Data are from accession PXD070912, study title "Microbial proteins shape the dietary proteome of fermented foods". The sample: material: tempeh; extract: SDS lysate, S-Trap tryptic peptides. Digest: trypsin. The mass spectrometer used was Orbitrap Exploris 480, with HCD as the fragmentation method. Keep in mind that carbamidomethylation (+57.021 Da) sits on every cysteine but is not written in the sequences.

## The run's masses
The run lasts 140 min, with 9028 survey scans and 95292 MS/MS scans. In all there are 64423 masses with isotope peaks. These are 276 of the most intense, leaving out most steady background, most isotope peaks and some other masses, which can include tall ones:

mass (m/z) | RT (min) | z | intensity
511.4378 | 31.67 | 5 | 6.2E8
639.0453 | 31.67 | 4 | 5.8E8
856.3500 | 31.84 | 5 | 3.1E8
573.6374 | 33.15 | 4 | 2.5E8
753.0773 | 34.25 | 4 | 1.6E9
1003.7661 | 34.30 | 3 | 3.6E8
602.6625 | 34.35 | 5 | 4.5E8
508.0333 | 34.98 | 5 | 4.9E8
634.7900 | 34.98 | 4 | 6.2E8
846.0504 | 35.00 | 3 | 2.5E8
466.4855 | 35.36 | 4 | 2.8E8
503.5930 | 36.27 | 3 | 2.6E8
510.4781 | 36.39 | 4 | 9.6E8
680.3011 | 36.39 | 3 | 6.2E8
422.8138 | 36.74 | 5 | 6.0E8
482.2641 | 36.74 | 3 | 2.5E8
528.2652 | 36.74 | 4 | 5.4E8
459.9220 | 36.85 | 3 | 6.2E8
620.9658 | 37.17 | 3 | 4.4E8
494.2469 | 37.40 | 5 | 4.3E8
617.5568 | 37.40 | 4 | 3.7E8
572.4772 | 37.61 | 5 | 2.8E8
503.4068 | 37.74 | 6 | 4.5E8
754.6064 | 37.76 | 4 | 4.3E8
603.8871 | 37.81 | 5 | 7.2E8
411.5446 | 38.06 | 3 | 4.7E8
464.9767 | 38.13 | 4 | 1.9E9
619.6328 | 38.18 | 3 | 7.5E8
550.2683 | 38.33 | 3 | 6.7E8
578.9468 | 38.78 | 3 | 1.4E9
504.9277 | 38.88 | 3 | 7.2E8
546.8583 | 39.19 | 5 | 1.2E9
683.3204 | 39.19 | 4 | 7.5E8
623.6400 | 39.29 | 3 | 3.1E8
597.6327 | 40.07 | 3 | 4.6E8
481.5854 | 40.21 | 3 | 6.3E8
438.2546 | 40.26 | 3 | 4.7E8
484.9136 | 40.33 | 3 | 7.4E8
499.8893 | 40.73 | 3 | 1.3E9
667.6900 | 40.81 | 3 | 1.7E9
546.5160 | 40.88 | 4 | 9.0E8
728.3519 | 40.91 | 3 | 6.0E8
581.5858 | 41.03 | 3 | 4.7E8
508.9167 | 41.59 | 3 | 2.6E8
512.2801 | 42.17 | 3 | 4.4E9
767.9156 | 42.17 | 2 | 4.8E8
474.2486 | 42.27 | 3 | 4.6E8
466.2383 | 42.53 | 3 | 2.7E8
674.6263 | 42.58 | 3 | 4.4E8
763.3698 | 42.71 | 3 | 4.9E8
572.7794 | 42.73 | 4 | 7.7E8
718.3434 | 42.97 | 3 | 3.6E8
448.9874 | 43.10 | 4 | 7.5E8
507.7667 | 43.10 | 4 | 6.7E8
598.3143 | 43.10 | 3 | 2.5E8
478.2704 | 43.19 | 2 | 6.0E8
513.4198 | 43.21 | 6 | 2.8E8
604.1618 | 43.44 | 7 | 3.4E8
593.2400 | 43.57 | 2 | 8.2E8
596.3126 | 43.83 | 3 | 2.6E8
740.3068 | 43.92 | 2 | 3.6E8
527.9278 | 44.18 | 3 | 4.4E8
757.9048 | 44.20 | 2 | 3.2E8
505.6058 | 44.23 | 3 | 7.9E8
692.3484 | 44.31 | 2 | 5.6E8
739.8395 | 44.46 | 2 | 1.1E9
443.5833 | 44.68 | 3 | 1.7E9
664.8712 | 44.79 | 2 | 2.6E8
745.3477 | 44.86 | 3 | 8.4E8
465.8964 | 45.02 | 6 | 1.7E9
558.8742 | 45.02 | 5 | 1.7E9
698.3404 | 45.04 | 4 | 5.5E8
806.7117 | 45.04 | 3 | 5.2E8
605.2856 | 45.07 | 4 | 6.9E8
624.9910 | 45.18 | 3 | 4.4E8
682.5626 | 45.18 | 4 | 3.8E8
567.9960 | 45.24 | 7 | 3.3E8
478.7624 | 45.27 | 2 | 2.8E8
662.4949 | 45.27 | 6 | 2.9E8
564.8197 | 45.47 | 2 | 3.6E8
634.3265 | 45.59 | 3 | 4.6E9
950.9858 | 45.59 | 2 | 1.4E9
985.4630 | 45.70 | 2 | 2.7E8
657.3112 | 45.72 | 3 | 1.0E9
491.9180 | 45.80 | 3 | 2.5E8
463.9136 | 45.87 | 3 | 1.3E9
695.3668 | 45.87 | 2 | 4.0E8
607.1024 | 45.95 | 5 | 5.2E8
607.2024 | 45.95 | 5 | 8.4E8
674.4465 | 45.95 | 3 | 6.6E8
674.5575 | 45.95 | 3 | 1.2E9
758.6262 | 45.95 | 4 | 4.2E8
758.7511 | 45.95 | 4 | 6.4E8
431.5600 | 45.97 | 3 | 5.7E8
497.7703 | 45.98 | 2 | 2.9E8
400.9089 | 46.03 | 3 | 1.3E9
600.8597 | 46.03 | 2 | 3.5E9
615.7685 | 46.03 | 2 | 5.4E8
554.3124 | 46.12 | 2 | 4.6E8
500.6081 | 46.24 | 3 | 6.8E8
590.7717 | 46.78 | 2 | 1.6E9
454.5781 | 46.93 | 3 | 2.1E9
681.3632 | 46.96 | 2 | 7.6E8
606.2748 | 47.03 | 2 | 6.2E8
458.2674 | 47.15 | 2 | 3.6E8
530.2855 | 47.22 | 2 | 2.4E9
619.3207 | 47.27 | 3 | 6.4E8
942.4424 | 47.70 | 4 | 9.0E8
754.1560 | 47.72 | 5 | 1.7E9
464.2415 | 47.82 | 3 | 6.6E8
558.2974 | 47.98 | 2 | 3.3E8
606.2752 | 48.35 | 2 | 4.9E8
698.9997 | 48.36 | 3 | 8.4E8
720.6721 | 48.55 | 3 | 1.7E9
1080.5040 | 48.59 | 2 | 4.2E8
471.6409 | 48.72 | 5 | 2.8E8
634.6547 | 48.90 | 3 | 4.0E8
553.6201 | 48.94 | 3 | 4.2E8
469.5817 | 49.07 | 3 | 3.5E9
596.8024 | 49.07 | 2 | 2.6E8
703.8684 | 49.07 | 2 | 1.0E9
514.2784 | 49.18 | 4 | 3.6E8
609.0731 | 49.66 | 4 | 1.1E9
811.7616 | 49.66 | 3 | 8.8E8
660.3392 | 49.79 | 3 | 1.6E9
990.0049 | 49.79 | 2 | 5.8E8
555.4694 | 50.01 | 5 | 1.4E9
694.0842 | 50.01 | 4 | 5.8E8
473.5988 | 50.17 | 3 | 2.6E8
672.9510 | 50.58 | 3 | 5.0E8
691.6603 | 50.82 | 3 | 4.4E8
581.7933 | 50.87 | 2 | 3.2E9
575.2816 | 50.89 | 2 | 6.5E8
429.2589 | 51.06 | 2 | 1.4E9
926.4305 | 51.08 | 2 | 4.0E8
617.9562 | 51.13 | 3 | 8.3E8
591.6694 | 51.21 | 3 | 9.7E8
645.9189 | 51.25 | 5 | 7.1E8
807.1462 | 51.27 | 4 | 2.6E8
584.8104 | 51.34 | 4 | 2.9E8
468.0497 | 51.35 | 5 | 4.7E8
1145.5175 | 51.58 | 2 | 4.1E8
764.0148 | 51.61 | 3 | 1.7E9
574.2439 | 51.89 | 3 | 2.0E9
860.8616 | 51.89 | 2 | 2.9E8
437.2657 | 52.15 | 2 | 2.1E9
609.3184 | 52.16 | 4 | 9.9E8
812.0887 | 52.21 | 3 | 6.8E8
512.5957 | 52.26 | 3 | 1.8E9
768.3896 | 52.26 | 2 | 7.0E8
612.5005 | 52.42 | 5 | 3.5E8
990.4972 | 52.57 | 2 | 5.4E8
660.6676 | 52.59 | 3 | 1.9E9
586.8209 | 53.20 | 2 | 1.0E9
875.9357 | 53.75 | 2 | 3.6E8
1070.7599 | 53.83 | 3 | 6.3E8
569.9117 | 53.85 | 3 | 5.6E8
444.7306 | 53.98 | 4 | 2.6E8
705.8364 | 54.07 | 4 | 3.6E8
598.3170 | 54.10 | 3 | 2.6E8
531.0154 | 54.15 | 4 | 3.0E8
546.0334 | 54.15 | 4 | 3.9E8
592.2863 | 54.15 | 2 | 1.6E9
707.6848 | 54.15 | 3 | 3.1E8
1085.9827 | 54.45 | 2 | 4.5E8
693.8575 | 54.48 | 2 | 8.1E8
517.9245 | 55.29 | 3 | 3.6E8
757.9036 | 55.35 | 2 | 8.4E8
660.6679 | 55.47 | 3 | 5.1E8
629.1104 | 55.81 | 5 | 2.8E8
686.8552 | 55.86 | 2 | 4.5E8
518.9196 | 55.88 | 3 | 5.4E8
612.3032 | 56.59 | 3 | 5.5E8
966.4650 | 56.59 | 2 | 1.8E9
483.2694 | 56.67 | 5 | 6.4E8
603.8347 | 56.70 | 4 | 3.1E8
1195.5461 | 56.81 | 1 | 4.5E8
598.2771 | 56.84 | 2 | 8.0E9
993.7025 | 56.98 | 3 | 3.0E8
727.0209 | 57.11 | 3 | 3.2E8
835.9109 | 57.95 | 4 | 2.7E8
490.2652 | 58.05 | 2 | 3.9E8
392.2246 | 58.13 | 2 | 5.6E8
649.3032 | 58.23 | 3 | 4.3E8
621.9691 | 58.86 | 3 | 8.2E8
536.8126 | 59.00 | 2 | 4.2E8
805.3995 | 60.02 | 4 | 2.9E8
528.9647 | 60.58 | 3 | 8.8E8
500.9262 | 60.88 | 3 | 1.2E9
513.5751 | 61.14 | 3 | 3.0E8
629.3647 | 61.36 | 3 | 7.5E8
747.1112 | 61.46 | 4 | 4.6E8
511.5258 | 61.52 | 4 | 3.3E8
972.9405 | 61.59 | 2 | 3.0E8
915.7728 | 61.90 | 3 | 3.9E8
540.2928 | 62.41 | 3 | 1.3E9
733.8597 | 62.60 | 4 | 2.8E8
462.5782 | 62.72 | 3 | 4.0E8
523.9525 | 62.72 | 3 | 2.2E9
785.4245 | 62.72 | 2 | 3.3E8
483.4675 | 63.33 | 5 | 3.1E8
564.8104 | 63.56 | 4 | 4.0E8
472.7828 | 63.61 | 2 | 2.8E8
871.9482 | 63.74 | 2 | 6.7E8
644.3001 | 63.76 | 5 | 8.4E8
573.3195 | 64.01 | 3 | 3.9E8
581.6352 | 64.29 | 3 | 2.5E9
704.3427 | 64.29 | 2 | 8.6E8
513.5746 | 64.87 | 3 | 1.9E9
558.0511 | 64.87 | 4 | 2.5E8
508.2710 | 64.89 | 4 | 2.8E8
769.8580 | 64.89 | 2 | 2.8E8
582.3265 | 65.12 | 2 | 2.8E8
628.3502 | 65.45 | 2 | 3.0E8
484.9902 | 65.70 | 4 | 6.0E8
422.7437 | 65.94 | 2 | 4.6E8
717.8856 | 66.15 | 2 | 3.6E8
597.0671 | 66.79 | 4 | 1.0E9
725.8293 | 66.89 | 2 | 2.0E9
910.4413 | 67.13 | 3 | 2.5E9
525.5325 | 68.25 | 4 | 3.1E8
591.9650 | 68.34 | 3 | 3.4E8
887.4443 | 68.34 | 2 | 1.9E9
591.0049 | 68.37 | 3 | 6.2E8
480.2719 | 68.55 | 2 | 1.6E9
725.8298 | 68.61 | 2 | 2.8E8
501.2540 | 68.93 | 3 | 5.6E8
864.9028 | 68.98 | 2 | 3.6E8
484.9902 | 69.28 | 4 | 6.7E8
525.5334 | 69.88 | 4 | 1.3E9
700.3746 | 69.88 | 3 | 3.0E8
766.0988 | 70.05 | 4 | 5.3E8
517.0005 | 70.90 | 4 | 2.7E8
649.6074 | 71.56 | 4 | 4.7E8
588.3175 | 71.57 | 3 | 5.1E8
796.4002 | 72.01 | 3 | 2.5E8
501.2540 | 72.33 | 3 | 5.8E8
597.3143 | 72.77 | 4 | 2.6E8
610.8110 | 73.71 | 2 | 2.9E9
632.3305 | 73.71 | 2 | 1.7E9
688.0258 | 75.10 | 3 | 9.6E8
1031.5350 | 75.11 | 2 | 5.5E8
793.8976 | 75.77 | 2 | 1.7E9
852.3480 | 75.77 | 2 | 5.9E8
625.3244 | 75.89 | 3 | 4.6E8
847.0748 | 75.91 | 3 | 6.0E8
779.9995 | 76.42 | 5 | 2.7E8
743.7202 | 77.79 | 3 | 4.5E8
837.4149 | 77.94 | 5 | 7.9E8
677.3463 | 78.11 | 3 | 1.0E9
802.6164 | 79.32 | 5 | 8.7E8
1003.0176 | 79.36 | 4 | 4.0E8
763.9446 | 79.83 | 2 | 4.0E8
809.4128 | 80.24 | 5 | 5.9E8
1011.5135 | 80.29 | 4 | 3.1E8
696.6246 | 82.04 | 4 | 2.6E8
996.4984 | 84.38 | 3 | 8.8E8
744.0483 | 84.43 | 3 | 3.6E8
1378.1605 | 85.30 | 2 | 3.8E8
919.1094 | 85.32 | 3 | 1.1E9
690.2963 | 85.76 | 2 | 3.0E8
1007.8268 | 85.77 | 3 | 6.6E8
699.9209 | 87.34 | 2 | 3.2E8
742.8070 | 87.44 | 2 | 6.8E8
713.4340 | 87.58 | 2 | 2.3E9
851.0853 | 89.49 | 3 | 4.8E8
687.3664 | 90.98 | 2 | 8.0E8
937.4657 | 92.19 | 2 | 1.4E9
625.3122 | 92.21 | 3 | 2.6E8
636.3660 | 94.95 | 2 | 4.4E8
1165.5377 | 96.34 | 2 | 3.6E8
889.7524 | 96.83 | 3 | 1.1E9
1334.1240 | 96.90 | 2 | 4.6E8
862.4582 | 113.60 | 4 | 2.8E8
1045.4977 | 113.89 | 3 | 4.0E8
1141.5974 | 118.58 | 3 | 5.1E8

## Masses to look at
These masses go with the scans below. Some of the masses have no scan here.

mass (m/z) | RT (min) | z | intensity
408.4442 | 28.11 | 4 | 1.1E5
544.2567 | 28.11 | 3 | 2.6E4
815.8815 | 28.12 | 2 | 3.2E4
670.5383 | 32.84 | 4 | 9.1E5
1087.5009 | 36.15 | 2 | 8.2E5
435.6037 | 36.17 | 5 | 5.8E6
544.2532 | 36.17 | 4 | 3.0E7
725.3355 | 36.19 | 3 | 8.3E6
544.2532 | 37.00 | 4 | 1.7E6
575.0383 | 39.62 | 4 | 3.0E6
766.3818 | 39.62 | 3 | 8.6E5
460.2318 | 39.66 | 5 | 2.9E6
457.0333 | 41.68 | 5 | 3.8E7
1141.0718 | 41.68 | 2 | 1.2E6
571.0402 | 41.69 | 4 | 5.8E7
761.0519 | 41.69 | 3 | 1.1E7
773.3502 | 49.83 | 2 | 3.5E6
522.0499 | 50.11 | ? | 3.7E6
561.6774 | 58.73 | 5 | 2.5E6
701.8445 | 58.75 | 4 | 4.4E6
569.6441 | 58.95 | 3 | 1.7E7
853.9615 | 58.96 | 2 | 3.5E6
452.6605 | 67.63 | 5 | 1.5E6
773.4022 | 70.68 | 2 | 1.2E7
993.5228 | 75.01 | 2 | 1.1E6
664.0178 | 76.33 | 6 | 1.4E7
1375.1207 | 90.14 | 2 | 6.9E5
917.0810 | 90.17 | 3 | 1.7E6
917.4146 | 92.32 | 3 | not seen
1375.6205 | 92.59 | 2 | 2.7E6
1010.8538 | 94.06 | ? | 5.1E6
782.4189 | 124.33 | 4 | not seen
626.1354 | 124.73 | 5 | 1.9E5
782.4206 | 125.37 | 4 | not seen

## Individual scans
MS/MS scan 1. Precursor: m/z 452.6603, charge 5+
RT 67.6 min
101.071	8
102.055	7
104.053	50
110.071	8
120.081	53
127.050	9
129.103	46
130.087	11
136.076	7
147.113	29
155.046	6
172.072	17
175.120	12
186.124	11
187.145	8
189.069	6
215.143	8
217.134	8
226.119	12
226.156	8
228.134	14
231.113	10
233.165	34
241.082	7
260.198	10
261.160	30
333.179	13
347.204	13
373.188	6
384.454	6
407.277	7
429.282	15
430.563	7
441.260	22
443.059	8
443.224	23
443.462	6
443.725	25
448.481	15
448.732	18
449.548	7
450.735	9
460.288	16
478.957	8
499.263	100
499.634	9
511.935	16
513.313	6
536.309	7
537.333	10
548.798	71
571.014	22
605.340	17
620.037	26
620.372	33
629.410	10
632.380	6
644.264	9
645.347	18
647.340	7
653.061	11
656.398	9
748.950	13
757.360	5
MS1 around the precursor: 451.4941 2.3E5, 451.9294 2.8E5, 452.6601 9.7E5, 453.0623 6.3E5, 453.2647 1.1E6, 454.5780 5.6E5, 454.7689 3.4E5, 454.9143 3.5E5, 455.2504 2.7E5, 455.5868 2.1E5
What it could be:
- MGNVFTIGKGTKPWISLPKGK [high]
Assignments: immonium M at 104.053, immonium F at 120.081, y1-H2O at 129.103, y1-NH3 at 130.087, y1 at 147.113, y2-H2O at 186.124, b2 at 189.069, y4²⁺ at 215.143, y4 at 429.282, y14³⁺ at 499.634, y9²⁺ at 513.313, y15³⁺ at 537.333, y16³⁺ at 571.014, y17³⁺ at 620.037, y17³⁺ isotope at 620.372, y18³⁺ at 653.061, y12²⁺ at 656.398, y14²⁺ at 748.950

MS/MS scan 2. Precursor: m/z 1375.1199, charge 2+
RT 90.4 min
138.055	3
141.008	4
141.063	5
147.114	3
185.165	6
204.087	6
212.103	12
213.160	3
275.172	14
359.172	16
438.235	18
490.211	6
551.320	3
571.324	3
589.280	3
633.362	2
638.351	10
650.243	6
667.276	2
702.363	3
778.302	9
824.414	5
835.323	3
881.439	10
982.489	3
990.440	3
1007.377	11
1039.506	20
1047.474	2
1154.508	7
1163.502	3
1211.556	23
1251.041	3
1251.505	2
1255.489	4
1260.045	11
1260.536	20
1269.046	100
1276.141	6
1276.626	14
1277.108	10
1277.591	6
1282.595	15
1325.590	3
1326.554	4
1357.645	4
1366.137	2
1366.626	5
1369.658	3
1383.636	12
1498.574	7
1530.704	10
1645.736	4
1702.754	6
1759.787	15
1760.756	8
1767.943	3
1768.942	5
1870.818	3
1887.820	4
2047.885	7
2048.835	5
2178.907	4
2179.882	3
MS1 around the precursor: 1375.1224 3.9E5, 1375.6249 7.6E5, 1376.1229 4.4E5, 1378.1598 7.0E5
What it could be:
- VIPNFMCQGGDFTAGN(+0.98)GTGGESIYGAK [high]
Assignments: y1 at 147.114, a2 at 185.165, internal-PN at 212.103, b2 at 213.160, y3 at 275.172, internal-PNF at 359.172, y4 at 438.235, internal-PNFM at 490.211, y5 at 551.320, b5 at 571.324, y6 at 638.351, internal-PNFMC at 650.243, b6 at 702.363, internal-PNFMCQ at 778.302, y8 at 824.414, y9 at 881.439, y10 at 982.489, y11 at 1039.506, b9 at 1047.474, y23²⁺ at 1163.502, y13 at 1211.556, y25-H2O²⁺ at 1260.045, y25-NH3²⁺ at 1260.536, y25²⁺ at 1269.046, y14 at 1282.595, y26²⁺ at 1325.590, y15 at 1383.636, y16 at 1530.704, y17 at 1645.736, y18 at 1702.754, y19 at 1759.787, y20-NH3 at 1870.818, y20 at 1887.820, y21 at 2047.885, y22 at 2178.907

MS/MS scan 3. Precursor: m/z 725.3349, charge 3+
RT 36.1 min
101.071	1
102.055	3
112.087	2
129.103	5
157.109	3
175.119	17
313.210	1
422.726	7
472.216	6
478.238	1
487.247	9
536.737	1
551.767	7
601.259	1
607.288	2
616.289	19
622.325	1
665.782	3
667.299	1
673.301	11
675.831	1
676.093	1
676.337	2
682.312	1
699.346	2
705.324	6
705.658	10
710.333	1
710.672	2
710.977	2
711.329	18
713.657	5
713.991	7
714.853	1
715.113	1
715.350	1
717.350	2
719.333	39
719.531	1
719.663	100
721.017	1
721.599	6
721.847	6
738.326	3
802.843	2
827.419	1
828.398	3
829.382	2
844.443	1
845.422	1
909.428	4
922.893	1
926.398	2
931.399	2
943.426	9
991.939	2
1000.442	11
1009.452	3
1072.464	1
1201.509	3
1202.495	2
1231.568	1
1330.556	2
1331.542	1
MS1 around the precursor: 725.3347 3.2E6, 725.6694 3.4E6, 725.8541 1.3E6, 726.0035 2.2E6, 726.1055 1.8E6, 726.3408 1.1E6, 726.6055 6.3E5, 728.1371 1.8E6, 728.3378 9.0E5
What it could be:
- RRQEEEDEEEPTRWER [high]
Assignments: immonium Q at 101.071, immonium E at 102.055, immonium R-NH3 at 112.087, b2²⁺ at 157.109, y1 at 175.119, b2 at 313.210, y6²⁺ at 422.726, b7²⁺ at 472.216, y7-H2O²⁺ at 478.238, y7²⁺ at 487.247, b8²⁺ at 536.737, y8²⁺ at 551.767, b9²⁺ at 601.259, y9-H2O²⁺ at 607.288, y9²⁺ at 616.289, b10²⁺ at 665.782, y15³⁺ at 673.301, b5 at 699.346, p-H2O³⁺ at 719.333, p-NH3³⁺ at 719.663, y11²⁺ at 738.326, y12²⁺ at 802.843, y6-NH3 at 827.419, b6 at 828.398, y6 at 844.443, y14-NH3²⁺ at 922.893, b7-NH3 at 926.398, y14²⁺ at 931.399, b7 at 943.426, b15-NH3²⁺ at 991.939, b15²⁺ at 1000.442, y15²⁺ at 1009.452, b8 at 1072.464, b9 at 1201.509, y9 at 1231.568, b10 at 1330.556

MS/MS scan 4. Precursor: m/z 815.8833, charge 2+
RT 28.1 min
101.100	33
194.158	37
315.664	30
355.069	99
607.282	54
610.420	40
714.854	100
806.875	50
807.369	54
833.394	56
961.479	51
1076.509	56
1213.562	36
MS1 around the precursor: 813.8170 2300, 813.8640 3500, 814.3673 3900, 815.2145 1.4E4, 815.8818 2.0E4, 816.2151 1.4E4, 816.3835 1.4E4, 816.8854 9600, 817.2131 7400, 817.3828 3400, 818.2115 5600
What it could be:
- SDSKHDKSSPSYHR [fairly high]
Assignments: y10²⁺ at 607.282, y12²⁺ at 714.854, p-H2O²⁺ at 806.875, p-NH3²⁺ at 807.369, y7 at 833.394, y8 at 961.479, y9 at 1076.509, y10 at 1213.562

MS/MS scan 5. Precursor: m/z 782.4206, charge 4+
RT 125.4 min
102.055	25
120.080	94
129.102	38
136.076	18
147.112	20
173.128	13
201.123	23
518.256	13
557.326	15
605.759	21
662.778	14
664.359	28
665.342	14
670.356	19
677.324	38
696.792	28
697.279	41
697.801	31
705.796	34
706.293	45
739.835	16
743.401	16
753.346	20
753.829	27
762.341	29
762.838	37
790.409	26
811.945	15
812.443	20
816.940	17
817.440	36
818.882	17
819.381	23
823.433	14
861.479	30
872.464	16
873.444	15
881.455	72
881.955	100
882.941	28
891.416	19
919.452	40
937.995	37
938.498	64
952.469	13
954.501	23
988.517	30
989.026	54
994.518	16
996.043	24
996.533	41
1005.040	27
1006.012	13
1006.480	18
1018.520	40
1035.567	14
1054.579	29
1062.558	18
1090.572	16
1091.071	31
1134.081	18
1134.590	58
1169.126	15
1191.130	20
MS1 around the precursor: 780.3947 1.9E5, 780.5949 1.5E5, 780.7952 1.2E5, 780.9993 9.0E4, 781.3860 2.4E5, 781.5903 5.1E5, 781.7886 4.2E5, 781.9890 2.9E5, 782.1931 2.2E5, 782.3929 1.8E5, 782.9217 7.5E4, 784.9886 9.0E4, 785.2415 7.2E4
What it could be:
- KPLDKATEGGREVLGAVGETVVEIGENMVK picked at isotope +1 [fairly high]
Assignments: immonium E at 102.055, y1-H2O at 129.102, y1 at 147.112, y12-H2O²⁺ at 665.342, b20³⁺ at 670.356, y6 at 677.324, y7 at 790.409, b16²⁺ at 811.945, b16²⁺ isotope at 812.443, b17²⁺ at 861.479, y8 at 919.452, b19²⁺ at 954.501, b20-H2O²⁺ at 996.043, b20-NH3²⁺ at 996.533, b20²⁺ at 1005.040, y9 at 1018.520, b21²⁺ at 1054.579

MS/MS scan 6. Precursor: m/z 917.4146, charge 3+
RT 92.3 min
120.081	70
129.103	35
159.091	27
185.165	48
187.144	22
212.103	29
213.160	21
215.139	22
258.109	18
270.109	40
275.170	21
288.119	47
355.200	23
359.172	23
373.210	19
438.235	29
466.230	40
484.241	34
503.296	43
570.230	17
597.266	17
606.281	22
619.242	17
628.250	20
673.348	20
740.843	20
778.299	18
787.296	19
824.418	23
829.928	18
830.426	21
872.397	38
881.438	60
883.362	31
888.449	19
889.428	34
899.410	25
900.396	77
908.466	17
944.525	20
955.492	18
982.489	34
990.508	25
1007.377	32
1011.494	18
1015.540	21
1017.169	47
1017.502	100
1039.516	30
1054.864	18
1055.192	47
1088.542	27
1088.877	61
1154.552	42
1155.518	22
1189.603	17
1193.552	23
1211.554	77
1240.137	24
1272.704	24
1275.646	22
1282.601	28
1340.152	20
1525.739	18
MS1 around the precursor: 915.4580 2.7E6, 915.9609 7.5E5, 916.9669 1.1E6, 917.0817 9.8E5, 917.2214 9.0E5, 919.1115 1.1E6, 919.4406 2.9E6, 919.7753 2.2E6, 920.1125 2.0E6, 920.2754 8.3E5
What it could be:
- VIPNFMCQGGDFTAGN(+0.98)GTGGESIYGAK picked at isotope +1 [medium]
- VIPN(+0.98)FMCQGGDFTAGN(+0.98)GTGGESIYGAK [very low]
Assignments (best match): immonium F at 120.081, y1-H2O at 129.103, a2 at 185.165, b2 at 213.160, y3 at 275.170, internal-PNF at 359.172, y4 at 438.235, y13²⁺ at 606.281, internal-PNFMCQ at 778.299, y8 at 824.418, y9 at 881.438, y10 at 982.489, y11 at 1039.516, y13-H2O at 1193.552, y13 at 1211.554, y14 at 1282.601

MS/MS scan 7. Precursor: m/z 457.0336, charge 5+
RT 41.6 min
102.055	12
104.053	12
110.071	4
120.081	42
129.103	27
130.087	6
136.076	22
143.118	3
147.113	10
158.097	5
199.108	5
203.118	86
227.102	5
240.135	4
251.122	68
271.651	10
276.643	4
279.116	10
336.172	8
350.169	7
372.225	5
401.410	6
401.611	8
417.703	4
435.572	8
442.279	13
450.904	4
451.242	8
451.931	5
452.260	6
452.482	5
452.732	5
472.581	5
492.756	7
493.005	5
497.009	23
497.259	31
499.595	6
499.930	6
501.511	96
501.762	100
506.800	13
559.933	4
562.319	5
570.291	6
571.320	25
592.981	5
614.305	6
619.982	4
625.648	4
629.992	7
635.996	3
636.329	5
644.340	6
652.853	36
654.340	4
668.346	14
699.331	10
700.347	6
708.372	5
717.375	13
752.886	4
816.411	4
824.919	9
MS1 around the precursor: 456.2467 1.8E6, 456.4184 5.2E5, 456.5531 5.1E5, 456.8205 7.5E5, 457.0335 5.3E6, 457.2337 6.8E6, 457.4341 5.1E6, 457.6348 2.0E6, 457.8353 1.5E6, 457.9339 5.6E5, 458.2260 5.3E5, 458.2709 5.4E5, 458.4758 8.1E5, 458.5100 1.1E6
What it could be:
- FMPEKGSAEYEELRKNPQK [high]
Assignments: immonium E at 102.055, immonium M at 104.053, immonium F at 120.081, y1-H2O at 129.103, y1-NH3 at 130.087, immonium Y at 136.076, y1 at 147.113, a2 at 251.122, b2 at 279.116, y3 at 372.225, y17⁵⁺ at 401.410, y17⁵⁺ isotope at 401.611, y10³⁺ at 435.572, y7²⁺ at 442.279, y8²⁺ at 506.800, y9-H2O²⁺ at 562.319, internal-PEKGSA at 570.291, y9²⁺ at 571.320, y15³⁺ at 592.981, y16³⁺ at 635.996, y16³⁺ isotope at 636.329, y10-NH3²⁺ at 644.340, y10²⁺ at 652.853, y17³⁺ at 668.346, y11-H2O²⁺ at 708.372, y11²⁺ at 717.375, y12²⁺ at 752.886, y14-NH3²⁺ at 816.411, y14²⁺ at 824.919

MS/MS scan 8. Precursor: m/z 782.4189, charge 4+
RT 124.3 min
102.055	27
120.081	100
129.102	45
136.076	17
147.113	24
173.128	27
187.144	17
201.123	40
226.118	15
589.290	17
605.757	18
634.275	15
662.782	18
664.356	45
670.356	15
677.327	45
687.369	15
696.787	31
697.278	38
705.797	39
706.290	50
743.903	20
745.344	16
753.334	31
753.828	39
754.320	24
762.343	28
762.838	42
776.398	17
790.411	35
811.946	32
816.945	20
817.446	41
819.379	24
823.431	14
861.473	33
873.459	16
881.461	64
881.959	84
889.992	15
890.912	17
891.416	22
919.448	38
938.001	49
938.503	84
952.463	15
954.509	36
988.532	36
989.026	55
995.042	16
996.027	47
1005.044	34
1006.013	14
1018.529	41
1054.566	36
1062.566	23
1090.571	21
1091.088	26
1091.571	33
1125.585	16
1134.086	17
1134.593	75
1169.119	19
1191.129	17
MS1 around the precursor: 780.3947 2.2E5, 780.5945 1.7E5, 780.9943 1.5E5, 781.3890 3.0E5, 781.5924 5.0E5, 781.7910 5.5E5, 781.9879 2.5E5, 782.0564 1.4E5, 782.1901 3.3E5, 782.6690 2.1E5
What it could be:
- KPLDKATEGGREVLGAVGETVVEIGENMVK picked at isotope +1 [fairly high]
Assignments: immonium E at 102.055, y1-H2O at 129.102, y1 at 147.113, b20³⁺ at 670.356, y6 at 677.327, y7 at 790.411, b16²⁺ at 811.946, b17²⁺ at 861.473, b18²⁺ at 889.992, y8 at 919.448, b19²⁺ at 954.509, b20-H2O²⁺ at 996.027, b20²⁺ at 1005.044, y9 at 1018.529, b21²⁺ at 1054.566

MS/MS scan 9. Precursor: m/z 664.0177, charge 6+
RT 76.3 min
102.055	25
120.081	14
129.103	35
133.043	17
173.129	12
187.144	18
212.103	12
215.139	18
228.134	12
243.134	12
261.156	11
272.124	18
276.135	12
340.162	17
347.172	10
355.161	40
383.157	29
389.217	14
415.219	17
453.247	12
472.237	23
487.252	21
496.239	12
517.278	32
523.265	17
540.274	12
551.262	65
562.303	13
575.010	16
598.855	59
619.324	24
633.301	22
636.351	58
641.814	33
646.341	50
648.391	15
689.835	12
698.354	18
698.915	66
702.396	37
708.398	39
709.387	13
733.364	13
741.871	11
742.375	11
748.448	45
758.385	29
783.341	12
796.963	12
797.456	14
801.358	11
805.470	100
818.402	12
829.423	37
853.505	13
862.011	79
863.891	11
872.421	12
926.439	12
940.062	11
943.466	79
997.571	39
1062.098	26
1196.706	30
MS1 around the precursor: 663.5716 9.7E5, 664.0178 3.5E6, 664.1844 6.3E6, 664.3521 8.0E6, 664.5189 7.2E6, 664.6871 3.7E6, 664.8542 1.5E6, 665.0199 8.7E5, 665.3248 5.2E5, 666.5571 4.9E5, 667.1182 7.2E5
What it could be: unassigned

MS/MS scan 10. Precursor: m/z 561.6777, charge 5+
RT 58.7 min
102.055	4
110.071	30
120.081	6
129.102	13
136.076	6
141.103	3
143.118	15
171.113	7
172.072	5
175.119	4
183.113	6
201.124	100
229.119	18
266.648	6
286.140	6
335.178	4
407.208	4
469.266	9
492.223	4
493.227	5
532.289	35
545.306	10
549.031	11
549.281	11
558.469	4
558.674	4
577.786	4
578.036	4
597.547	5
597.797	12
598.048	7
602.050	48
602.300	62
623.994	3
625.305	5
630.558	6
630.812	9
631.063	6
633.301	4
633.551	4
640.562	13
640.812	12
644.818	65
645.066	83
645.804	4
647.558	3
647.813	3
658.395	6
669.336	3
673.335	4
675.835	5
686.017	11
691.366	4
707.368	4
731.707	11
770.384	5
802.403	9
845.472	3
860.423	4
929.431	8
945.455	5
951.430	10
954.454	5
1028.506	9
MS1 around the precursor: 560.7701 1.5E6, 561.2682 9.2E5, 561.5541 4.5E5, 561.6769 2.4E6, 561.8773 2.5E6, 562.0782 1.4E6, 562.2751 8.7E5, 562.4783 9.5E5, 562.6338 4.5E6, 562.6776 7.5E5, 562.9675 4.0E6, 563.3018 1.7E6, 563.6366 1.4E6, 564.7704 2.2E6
What it could be:
- DLGNPDHGENFARPILGGSSTHPYPR [fairly high]
Assignments: immonium E at 102.055, immonium H at 110.071, immonium F at 120.081, immonium Y at 136.076, y1 at 175.119, a2 at 201.124, b2 at 229.119, y4²⁺ at 266.648, b3 at 286.140, y5²⁺ at 335.178, y4 at 532.289, y11-NH3²⁺ at 577.786, y17³⁺ at 623.994, y19³⁺ at 686.017, y13²⁺ at 691.366, y20³⁺ at 731.707, y6 at 770.384, y22³⁺ at 802.403

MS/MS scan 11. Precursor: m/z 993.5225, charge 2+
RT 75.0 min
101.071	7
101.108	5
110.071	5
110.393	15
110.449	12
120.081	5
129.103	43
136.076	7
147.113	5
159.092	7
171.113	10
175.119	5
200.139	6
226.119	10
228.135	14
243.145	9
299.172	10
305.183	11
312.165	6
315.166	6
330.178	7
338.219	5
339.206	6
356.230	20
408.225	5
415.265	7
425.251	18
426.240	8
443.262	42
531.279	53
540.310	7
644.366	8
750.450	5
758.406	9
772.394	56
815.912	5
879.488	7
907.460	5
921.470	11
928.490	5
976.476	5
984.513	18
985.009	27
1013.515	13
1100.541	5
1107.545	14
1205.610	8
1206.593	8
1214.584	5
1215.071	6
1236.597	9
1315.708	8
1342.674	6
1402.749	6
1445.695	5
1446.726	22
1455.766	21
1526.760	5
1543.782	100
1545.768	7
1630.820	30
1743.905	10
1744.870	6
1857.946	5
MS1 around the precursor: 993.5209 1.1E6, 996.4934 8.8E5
What it could be:
- KNISPPLEWYNLPEGTK [high]
Assignments: a1 at 101.108, y1-H2O at 129.103, immonium Y at 136.076, y1 at 147.113, immonium W at 159.092, internal-NI-CO at 200.139, b2-NH3 at 226.119, internal-NI at 228.135, b2 at 243.145, y3 at 305.183, internal-NIS at 315.166, b3-H2O at 338.219, b3-NH3 at 339.206, b3 at 356.230, a4 at 415.265, b4-H2O at 425.251, b4-NH3 at 426.240, b4 at 443.262, y5 at 531.279, b5 at 540.310, y6 at 644.366, b7 at 750.450, y7 at 758.406, y13²⁺ at 772.394, y14²⁺ at 815.912, b8 at 879.488, y8 at 921.470, p-H2O²⁺ at 984.513, p-NH3²⁺ at 985.009, y9 at 1107.545, y10 at 1236.597, b11 at 1342.674, y12 at 1446.726, b12 at 1455.766, y13-NH3 at 1526.760, y13 at 1543.782, y14 at 1630.820, y15 at 1743.905, y16 at 1857.946

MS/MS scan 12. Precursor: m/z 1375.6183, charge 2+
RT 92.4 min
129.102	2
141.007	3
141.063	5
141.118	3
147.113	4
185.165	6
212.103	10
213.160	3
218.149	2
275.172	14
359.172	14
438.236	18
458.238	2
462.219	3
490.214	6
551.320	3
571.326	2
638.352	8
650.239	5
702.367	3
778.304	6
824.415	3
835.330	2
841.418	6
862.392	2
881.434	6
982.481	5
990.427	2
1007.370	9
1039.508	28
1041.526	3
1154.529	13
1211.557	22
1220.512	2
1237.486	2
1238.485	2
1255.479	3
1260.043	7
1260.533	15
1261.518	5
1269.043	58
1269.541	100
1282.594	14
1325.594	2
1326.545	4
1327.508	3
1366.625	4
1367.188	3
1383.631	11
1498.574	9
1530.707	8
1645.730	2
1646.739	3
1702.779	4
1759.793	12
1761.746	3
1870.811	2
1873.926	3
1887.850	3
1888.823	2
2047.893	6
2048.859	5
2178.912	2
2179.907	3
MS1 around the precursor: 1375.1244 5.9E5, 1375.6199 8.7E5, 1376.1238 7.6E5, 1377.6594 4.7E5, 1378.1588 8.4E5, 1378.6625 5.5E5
What it could be:
- VIPNFMCQGGDFTAGN(+0.98)GTGGESIYGAK picked at isotope +1 [fairly high]
Assignments: y1-H2O at 129.102, y1 at 147.113, a2 at 185.165, internal-PN at 212.103, b2 at 213.160, y2 at 218.149, y3 at 275.172, internal-PNF at 359.172, y4 at 438.236, internal-PNFM at 490.214, y5 at 551.320, b5 at 571.326, y6 at 638.352, b6 at 702.367, internal-PNFMCQ at 778.304, y8 at 824.415, b7 at 862.392, y9 at 881.434, y10 at 982.481, y11 at 1039.508, y12 at 1154.529, y13 at 1211.557, y24²⁺ at 1220.512, y25-H2O²⁺ at 1260.043, y25-NH3²⁺ at 1260.533, y25²⁺ at 1269.043, y25²⁺ isotope at 1269.541, y14 at 1282.594, y26²⁺ at 1325.594, p-NH3²⁺ at 1366.625, y15 at 1383.631, y16 at 1530.707, y17 at 1645.730, y17 isotope at 1646.739, y18 at 1702.779, y19 at 1759.793, y20-NH3 at 1870.811, y20 at 1887.850, y21 at 2047.893, y22 at 2178.912, y22 isotope at 2179.907

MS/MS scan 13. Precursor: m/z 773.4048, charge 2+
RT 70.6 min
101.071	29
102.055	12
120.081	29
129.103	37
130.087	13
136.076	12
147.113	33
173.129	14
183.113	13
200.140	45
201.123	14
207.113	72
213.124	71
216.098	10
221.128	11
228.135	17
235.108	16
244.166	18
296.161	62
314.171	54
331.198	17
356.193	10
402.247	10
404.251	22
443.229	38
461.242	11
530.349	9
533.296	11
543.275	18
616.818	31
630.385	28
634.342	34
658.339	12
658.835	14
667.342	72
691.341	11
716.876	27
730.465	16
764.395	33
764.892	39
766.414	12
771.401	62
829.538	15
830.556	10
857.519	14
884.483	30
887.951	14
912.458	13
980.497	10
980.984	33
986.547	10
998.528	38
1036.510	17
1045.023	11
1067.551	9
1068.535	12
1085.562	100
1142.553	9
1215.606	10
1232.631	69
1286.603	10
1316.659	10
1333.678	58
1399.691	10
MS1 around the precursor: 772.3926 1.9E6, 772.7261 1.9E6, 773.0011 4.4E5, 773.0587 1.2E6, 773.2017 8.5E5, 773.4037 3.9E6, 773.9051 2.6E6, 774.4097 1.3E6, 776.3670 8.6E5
What it could be:
- (+42.01)-AVTFSNLHTESGLK [high]
Assignments: immonium E at 102.055, immonium F at 120.081, y1-H2O at 129.103, y1-NH3 at 130.087, y1 at 147.113, internal-VT-CO at 173.129, internal-VT-H2O at 183.113, internal-NL-CO at 200.140, internal-VT at 201.123, internal-FS-CO at 207.113, b2 at 213.124, internal-NL at 228.135, internal-FS at 235.108, b3-H2O at 296.161, b3 at 314.171, y4 at 404.251, b4-H2O at 443.229, b4 at 461.242, y5 at 533.296, y11²⁺ at 616.818, y6 at 634.342, y12-H2O²⁺ at 658.339, y12-NH3²⁺ at 658.835, y12²⁺ at 667.342, b13-H2O²⁺ at 691.341, y13²⁺ at 716.876, p-H2O²⁺ at 764.395, p-NH3²⁺ at 764.892, y7 at 771.401, y8 at 884.483, b8 at 912.458, y9 at 998.528, y10-H2O at 1067.551, y10-NH3 at 1068.535, y10 at 1085.562, b10 at 1142.553, y11-NH3 at 1215.606, y11 at 1232.631, b12 at 1286.603, y12-NH3 at 1316.659, y12 at 1333.678, b13 at 1399.691

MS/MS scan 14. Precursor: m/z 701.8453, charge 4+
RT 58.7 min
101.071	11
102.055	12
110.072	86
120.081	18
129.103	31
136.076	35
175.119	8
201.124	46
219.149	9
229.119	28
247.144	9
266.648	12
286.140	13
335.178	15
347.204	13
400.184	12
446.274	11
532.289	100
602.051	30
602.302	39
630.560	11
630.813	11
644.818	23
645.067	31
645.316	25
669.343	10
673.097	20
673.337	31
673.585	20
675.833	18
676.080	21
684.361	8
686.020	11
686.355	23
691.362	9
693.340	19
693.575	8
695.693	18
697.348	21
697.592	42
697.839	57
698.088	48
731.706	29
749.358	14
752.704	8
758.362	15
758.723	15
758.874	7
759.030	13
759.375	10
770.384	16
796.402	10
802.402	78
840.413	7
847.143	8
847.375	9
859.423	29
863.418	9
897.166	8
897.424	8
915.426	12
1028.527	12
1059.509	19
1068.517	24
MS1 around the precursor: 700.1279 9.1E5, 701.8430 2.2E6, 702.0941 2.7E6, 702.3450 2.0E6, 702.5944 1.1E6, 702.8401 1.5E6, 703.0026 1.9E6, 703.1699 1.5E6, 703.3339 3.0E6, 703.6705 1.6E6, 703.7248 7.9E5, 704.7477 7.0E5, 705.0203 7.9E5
Same neutral mass as scan 10, at another charge and at about the same time. Recurring here: that scan's y4, y4²⁺, y5²⁺, y6, y13²⁺, y19³⁺, y20³⁺ and y22³⁺.
What it could be:
- DLGNPDHGENFARPILGGSSTHPYPR [fairly high]
Assignments: immonium E at 102.055, immonium H at 110.072, immonium F at 120.081, immonium Y at 136.076, y1 at 175.119, a2 at 201.124, b2 at 229.119, y4²⁺ at 266.648, b3 at 286.140, y5²⁺ at 335.178, b4 at 400.184, y4 at 532.289, y23⁴⁺ at 630.560, y23⁴⁺ isotope at 630.813, y24⁴⁺ at 644.818, y24⁴⁺ isotope at 645.067, y24⁴⁺ 2nd isotope at 645.316, y5 at 669.343, y19³⁺ at 686.020, y19³⁺ isotope at 686.355, y13²⁺ at 691.362, p-H2O⁴⁺ at 697.348, p-NH3⁴⁺ at 697.592, p-NH3⁴⁺ isotope at 697.839, p-NH3⁴⁺ 2nd isotope at 698.088, y20³⁺ at 731.706, b22³⁺ at 758.362, y6 at 770.384, y22³⁺ at 802.402, y23³⁺ at 840.413, y24³⁺ at 859.423, y19²⁺ at 1028.527, b21-H2O²⁺ at 1059.509, b21²⁺ at 1068.517

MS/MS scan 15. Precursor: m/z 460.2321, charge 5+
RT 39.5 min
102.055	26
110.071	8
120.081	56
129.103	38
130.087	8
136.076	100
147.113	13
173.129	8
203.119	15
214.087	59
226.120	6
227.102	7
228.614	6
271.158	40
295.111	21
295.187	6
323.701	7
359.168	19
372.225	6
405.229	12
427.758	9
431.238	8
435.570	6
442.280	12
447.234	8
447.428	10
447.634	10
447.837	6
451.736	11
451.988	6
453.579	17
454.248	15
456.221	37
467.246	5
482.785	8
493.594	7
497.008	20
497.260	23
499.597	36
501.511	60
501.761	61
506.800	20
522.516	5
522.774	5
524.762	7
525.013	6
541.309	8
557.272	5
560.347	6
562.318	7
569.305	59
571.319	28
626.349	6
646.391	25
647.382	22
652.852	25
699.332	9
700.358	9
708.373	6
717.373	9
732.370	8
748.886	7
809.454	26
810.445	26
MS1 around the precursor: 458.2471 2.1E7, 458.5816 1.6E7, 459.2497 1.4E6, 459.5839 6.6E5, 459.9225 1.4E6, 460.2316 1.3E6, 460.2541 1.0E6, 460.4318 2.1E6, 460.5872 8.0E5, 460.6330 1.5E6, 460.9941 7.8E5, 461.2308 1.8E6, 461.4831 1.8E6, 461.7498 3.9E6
Against scan 7, this peptide measures about 15.99 Da heavier. Recurring here: that scan's y1, y3, y7²⁺, y8²⁺, y9²⁺, y10²⁺, y10³⁺ and y11²⁺. Moved by the same mass: scan 7's b2 to 295.111.
What it could be:
- FM(+15.99)PEKGSAEYEELRKNPQK [fairly high]
Assignments: immonium E at 102.055, immonium F at 120.081, y1-H2O at 129.103, y1-NH3 at 130.087, immonium Y at 136.076, y1 at 147.113, b2 at 295.111, y7³⁺ at 295.187, y3 at 372.225, y10³⁺ at 435.570, y7²⁺ at 442.280, p-CH4SO⁵⁺ at 447.428, y8²⁺ at 506.800, y9-H2O²⁺ at 562.318, y9²⁺ at 571.319, y10²⁺ at 652.852, y11-H2O²⁺ at 708.373, y11²⁺ at 717.373
Likely interfering peptide: SRDPIYSNKLGK [z=3] - b3 at 359.168, b4 at 456.221, b5 at 569.305, y6 at 646.391, b6 at 732.370, y7 at 809.454

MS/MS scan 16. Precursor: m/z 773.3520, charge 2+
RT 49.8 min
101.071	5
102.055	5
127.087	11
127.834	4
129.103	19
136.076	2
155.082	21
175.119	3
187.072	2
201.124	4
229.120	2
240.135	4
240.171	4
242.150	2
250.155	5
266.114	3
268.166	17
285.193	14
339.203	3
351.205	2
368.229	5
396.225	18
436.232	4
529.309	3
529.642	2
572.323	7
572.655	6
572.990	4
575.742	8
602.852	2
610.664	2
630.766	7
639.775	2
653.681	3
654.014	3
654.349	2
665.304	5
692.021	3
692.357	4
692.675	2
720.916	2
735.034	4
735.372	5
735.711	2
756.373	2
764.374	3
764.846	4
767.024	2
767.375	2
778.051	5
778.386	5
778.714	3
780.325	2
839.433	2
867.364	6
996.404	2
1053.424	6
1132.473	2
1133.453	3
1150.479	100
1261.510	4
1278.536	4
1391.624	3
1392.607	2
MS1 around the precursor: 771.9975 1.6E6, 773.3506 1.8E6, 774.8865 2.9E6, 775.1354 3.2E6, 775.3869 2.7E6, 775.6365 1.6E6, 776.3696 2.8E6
What it could be:
- GPLQPGESDNDNFR [high]
Assignments: immonium Q at 101.071, immonium E at 102.055, a2 at 127.087, b2 at 155.082, y1 at 175.119, internal-GE at 187.072, a3 at 240.171, internal-LQ at 242.150, b3-H2O at 250.155, b3 at 268.166, internal-PLQ at 339.203, a4 at 368.229, b4 at 396.225, y3 at 436.232, y10²⁺ at 575.742, y11-H2O²⁺ at 630.766, y11²⁺ at 639.775, y5 at 665.304, p-NH3²⁺ at 764.846, y6 at 780.325, y7 at 867.364, y8 at 996.404, y9 at 1053.424, y10-H2O at 1132.473, y10-NH3 at 1133.453, y10 at 1150.479, y11-NH3 at 1261.510, y11 at 1278.536, y12 at 1391.624

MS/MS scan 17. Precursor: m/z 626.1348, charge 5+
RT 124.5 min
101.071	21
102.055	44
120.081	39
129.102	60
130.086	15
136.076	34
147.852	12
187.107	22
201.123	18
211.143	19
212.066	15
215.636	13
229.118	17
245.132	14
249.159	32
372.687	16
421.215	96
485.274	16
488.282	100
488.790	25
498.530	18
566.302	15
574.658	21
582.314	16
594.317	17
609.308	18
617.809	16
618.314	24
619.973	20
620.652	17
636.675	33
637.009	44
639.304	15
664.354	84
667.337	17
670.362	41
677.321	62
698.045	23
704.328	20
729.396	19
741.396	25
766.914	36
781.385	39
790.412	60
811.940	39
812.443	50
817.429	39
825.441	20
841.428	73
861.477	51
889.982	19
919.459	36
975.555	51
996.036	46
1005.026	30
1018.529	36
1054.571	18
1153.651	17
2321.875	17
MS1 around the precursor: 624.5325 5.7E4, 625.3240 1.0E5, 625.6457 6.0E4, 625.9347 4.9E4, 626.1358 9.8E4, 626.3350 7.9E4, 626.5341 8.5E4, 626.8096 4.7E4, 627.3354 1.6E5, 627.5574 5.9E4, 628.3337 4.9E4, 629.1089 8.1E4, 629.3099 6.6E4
What it could be:
- KPLDKATEGGREVLGAVGETVVEIGENMVK picked at isotope +1 [fairly high]
Assignments: immonium E at 102.055, y1-H2O at 129.102, y1-NH3 at 130.086, b17³⁺ at 574.658, b19³⁺ at 636.675, b19³⁺ isotope at 637.009, b20³⁺ at 670.362, y6 at 677.321, y21³⁺ at 729.396, y7 at 790.412, b16²⁺ at 811.940, b16²⁺ isotope at 812.443, b17²⁺ at 861.477, b18²⁺ at 889.982, y8 at 919.459, b20-H2O²⁺ at 996.036, b20²⁺ at 1005.026, y9 at 1018.529, b21²⁺ at 1054.571, b11 at 1153.651

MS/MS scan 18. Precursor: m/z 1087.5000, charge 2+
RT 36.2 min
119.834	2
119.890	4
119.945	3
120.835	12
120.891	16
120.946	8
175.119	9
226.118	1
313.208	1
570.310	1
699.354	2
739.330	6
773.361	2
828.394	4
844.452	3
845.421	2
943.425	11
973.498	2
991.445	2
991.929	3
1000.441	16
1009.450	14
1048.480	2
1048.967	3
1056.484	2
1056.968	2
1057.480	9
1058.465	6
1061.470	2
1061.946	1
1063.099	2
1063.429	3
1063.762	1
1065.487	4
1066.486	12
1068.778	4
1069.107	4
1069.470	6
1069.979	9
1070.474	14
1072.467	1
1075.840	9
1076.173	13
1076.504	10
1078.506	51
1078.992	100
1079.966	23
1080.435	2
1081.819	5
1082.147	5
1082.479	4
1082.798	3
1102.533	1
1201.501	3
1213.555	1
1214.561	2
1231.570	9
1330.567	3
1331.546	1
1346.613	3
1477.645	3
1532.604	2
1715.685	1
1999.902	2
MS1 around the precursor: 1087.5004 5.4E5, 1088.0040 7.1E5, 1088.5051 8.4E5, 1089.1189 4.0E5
The same neutral mass as scan 3, at another charge and at about the same time. The peaks in common include that scan's b8, b9, b10, b15²⁺, y1, y6, y9 and y15²⁺.
What it could be:
- RRQEEEDEEEPTRWER [high]
Assignments: y1 at 175.119, b2 at 313.208, b4 at 570.310, b5 at 699.354, b6 at 828.394, y6 at 844.452, b7 at 943.425, y7 at 973.498, b15-H2O²⁺ at 991.445, b15-NH3²⁺ at 991.929, b15²⁺ at 1000.441, y15²⁺ at 1009.450, b8 at 1072.467, p-H2O²⁺ at 1078.506, p-NH3²⁺ at 1078.992, y8 at 1102.533, b9 at 1201.501, y9-H2O at 1213.555, y9-NH3 at 1214.561, y9 at 1231.570, b10 at 1330.567, y10 at 1346.613, y13-H2O at 1715.685, b15 at 1999.902

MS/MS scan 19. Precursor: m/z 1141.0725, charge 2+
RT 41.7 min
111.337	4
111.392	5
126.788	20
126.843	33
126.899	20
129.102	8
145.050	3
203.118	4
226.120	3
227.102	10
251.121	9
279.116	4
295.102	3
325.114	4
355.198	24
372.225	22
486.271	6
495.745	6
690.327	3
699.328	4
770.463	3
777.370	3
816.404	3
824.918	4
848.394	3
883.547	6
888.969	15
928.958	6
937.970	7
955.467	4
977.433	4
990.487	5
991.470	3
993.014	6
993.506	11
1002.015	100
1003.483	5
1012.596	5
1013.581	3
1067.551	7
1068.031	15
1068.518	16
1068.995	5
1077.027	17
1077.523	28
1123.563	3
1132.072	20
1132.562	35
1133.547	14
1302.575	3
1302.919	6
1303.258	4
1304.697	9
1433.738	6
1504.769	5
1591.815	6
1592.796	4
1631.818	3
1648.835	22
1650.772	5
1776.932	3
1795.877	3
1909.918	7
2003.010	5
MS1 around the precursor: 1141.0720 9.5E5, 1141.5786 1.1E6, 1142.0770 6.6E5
Same neutral mass as scan 7, at another charge and at about the same time. Recurring here: that scan's b2, y3 and y14²⁺.
What it could be:
- FMPEKGSAEYEELRKNPQK [high]
Assignments: y1-H2O at 129.102, internal-PQ at 226.120, internal-PE at 227.102, a2 at 251.121, b2 at 279.116, y3-NH3 at 355.198, y3 at 372.225, y4 at 486.271, b6 at 690.327, y6 at 770.463, b7 at 777.370, y14-NH3²⁺ at 816.404, y14²⁺ at 824.918, b8 at 848.394, y7 at 883.547, y15²⁺ at 888.969, b16²⁺ at 955.467, b9 at 977.433, y17-H2O²⁺ at 993.014, y17-NH3²⁺ at 993.506, y17²⁺ at 1002.015, y8 at 1012.596, y18²⁺ at 1067.551, b18²⁺ at 1068.031, p-H2O²⁺ at 1132.072, p-NH3²⁺ at 1132.562, y10 at 1304.697, y11 at 1433.738, y12 at 1504.769, y13 at 1591.815, y14-NH3 at 1631.818, y14 at 1648.835, b14-NH3 at 1650.772, y15 at 1776.932, b15 at 1795.877, b16 at 1909.918, y17 at 2003.010

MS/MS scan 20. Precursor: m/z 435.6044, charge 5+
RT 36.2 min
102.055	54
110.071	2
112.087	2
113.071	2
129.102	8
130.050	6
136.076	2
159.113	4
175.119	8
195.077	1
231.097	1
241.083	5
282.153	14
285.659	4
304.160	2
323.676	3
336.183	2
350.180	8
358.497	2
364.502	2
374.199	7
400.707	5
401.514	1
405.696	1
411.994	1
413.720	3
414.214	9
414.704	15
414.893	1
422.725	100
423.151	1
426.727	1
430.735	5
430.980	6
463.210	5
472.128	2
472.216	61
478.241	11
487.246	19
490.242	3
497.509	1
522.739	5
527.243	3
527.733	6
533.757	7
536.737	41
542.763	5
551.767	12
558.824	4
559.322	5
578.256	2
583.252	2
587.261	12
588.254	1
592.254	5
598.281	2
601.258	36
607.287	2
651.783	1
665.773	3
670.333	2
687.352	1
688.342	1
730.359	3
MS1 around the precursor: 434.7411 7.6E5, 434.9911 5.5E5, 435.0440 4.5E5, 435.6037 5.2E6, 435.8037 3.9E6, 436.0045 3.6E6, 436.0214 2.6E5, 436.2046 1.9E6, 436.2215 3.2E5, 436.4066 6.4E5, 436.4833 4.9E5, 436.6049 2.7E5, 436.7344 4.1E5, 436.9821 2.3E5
The same neutral mass as scan 3, in a different charge state and at about the same time. Recurring here: scan 3's b7²⁺, b8²⁺, b9²⁺, b10²⁺, y1, y6²⁺, y7²⁺ and y8²⁺.
What it could be:
- RRQEEEDEEEPTRWER [high]
Assignments: immonium E at 102.055, immonium R-NH3 at 112.087, y1 at 175.119, y6³⁺ at 282.153, b4²⁺ at 285.659, y2 at 304.160, y4²⁺ at 323.676, b5²⁺ at 350.180, y5²⁺ at 374.199, b6-H2O²⁺ at 405.696, y6-H2O²⁺ at 413.720, y6-NH3²⁺ at 414.214, b6²⁺ at 414.704, y6²⁺ at 422.725, b7-H2O²⁺ at 463.210, b7²⁺ at 472.216, y7-H2O²⁺ at 478.241, y7²⁺ at 487.246, y3 at 490.242, b8-H2O²⁺ at 527.733, b8²⁺ at 536.737, y8-H2O²⁺ at 542.763, y8²⁺ at 551.767, b9-H2O²⁺ at 592.254, b9²⁺ at 601.258, y9-H2O²⁺ at 607.287, b10²⁺ at 665.773, internal-PTRWE at 670.333, y5-NH3 at 730.359

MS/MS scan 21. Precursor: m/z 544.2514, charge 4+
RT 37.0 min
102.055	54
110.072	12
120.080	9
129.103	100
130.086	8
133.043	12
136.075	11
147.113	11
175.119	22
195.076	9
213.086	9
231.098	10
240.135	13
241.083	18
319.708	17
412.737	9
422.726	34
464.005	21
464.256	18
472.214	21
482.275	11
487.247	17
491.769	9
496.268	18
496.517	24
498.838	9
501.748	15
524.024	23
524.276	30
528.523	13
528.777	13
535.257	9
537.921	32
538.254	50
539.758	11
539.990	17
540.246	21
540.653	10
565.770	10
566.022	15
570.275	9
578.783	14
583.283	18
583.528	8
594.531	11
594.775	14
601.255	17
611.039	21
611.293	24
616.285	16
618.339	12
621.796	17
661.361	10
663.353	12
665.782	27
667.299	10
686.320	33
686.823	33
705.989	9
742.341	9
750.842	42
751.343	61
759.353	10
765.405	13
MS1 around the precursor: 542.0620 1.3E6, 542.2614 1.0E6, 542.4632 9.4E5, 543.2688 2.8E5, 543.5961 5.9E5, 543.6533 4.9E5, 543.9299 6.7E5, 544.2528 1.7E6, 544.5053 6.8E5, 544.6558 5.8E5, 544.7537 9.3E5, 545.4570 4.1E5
Same neutral mass as scan 3, at another charge. Recurring here: scan 3's b7²⁺, b9²⁺, b10²⁺, y1, y6²⁺, y7²⁺ and y9²⁺.
What it could be:
- RRQEEEDEEEPTRWER [fairly high]
Assignments: immonium E at 102.055, y1 at 175.119, y6²⁺ at 422.726, b7²⁺ at 472.214, y7²⁺ at 487.247, p-H2O⁴⁺ at 539.758, p-NH3⁴⁺ at 539.990, p-NH3⁴⁺ isotope at 540.246, b9²⁺ at 601.255, y9²⁺ at 616.285, b10²⁺ at 665.782, b15³⁺ at 667.299

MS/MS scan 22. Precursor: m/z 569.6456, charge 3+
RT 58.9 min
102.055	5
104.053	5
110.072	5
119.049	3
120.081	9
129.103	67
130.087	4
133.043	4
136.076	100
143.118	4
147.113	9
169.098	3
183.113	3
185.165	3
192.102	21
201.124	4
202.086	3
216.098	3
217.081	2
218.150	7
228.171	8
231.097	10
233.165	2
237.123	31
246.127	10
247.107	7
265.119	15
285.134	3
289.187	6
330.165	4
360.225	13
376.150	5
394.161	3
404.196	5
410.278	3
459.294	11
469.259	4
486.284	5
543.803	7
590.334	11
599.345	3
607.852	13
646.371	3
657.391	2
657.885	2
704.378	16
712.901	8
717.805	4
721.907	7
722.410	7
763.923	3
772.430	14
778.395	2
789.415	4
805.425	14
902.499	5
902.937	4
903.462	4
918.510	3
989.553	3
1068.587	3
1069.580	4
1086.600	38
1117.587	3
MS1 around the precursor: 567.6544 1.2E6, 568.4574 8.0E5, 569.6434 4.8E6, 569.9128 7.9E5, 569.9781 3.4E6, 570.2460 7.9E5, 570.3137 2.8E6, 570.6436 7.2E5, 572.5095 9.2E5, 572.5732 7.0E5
What it could be:
- YTEVKPALTNMVAAAK [high]
Assignments: immonium E at 102.055, immonium M at 104.053, y1-H2O at 129.103, y1-NH3 at 130.087, immonium Y at 136.076, y1 at 147.113, internal-PA at 169.098, y2-NH3 at 201.124, internal-TN at 216.098, y2 at 218.150, internal-VK at 228.171, internal-TE at 231.097, a2 at 237.123, b2-H2O at 247.107, b2 at 265.119, y3 at 289.187, internal-TEV at 330.165, y4 at 360.225, b3-H2O at 376.150, b3 at 394.161, internal-KPAL at 410.278, y5 at 459.294, y11²⁺ at 543.803, y6 at 590.334, y12²⁺ at 607.852, y13²⁺ at 657.391, y7 at 704.378, y14-H2O²⁺ at 712.901, y14²⁺ at 721.907, y14²⁺ isotope at 722.410, y15-NH3²⁺ at 763.923, y15²⁺ at 772.430, b7 at 789.415, y8 at 805.425, b8 at 902.499, y9 at 918.510, y10 at 989.553, y11-H2O at 1068.587, y11-NH3 at 1069.580, y11 at 1086.600, b10 at 1117.587

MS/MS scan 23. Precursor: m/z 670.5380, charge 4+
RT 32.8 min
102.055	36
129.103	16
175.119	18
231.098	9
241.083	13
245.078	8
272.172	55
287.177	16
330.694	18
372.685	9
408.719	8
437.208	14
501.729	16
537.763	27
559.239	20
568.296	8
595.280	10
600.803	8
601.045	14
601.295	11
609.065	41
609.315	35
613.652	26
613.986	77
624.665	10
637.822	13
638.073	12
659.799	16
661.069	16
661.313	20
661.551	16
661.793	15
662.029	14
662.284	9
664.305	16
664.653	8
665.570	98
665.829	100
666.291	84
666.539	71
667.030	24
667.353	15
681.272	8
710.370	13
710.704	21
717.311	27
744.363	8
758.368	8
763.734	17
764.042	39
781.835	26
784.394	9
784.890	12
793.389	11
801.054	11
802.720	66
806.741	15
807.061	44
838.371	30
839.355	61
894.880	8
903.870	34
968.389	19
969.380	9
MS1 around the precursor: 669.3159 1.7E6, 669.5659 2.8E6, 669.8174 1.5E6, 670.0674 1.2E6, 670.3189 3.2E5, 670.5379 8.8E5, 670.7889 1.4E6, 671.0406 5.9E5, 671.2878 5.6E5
What it could be:
- VEKEEEEDEEDEEEEEGEVGGVR [very low]
Assignments: immonium E at 102.055, y1 at 175.119, b9²⁺ at 559.239, y11²⁺ at 595.280, y12²⁺ at 659.799, b11²⁺ at 681.272, y13²⁺ at 717.311, y14²⁺ at 781.835, y8-H2O at 784.394, y16²⁺ at 903.870, y17²⁺ at 968.389

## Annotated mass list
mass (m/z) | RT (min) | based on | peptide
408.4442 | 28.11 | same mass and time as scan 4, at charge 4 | SDSKHDKSSPSYHR
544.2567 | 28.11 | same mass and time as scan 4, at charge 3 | SDSKHDKSSPSYHR
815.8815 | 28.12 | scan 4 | SDSKHDKSSPSYHR
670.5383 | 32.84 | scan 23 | VEKEEEEDEEDEEEEEGEVGGVR (only a guess)
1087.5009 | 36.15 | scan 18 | RRQEEEDEEEPTRWER
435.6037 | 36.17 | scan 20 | RRQEEEDEEEPTRWER
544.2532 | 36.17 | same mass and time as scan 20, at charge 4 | RRQEEEDEEEPTRWER
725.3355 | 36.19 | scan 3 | RRQEEEDEEEPTRWER
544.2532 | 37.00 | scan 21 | RRQEEEDEEEPTRWER
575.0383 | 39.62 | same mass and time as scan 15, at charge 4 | FM(+15.99)PEKGSAEYEELRKNPQK
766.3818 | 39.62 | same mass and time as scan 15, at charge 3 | FM(+15.99)PEKGSAEYEELRKNPQK
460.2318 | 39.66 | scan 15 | FM(+15.99)PEKGSAEYEELRKNPQK
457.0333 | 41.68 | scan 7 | FMPEKGSAEYEELRKNPQK
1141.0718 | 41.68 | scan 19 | FMPEKGSAEYEELRKNPQK
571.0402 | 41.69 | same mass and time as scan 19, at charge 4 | FMPEKGSAEYEELRKNPQK
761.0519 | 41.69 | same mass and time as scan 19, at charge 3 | FMPEKGSAEYEELRKNPQK
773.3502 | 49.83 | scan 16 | GPLQPGESDNDNFR
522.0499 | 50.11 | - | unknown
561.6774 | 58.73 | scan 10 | DLGNPDHGENFARPILGGSSTHPYPR
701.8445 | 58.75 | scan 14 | DLGNPDHGENFARPILGGSSTHPYPR
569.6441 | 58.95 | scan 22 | YTEVKPALTNMVAAAK
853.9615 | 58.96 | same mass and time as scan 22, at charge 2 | YTEVKPALTNMVAAAK
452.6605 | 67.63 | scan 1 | MGNVFTIGKGTKPWISLPKGK
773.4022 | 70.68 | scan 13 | (+42.01)-AVTFSNLHTESGLK
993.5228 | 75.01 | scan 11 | KNISPPLEWYNLPEGTK
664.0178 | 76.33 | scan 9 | unknown
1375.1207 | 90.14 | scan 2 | VIPNFMCQGGDFTAGN(+0.98)GTGGESIYGAK
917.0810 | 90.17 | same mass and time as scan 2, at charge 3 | VIPNFMCQGGDFTAGN(+0.98)GTGGESIYGAK
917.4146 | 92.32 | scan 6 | VIPNFMCQGGDFTAGN(+0.98)GTGGESIYGAK picked at isotope +1 (modification uncertain)
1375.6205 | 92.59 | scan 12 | VIPNFMCQGGDFTAGN(+0.98)GTGGESIYGAK picked at isotope +1
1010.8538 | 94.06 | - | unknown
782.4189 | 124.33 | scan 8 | KPLDKATEGGREVLGAVGETVVEIGENMVK picked at isotope +1
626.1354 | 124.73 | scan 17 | KPLDKATEGGREVLGAVGETVVEIGENMVK picked at isotope +1
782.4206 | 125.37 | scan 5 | KPLDKATEGGREVLGAVGETVVEIGENMVK picked at isotope +1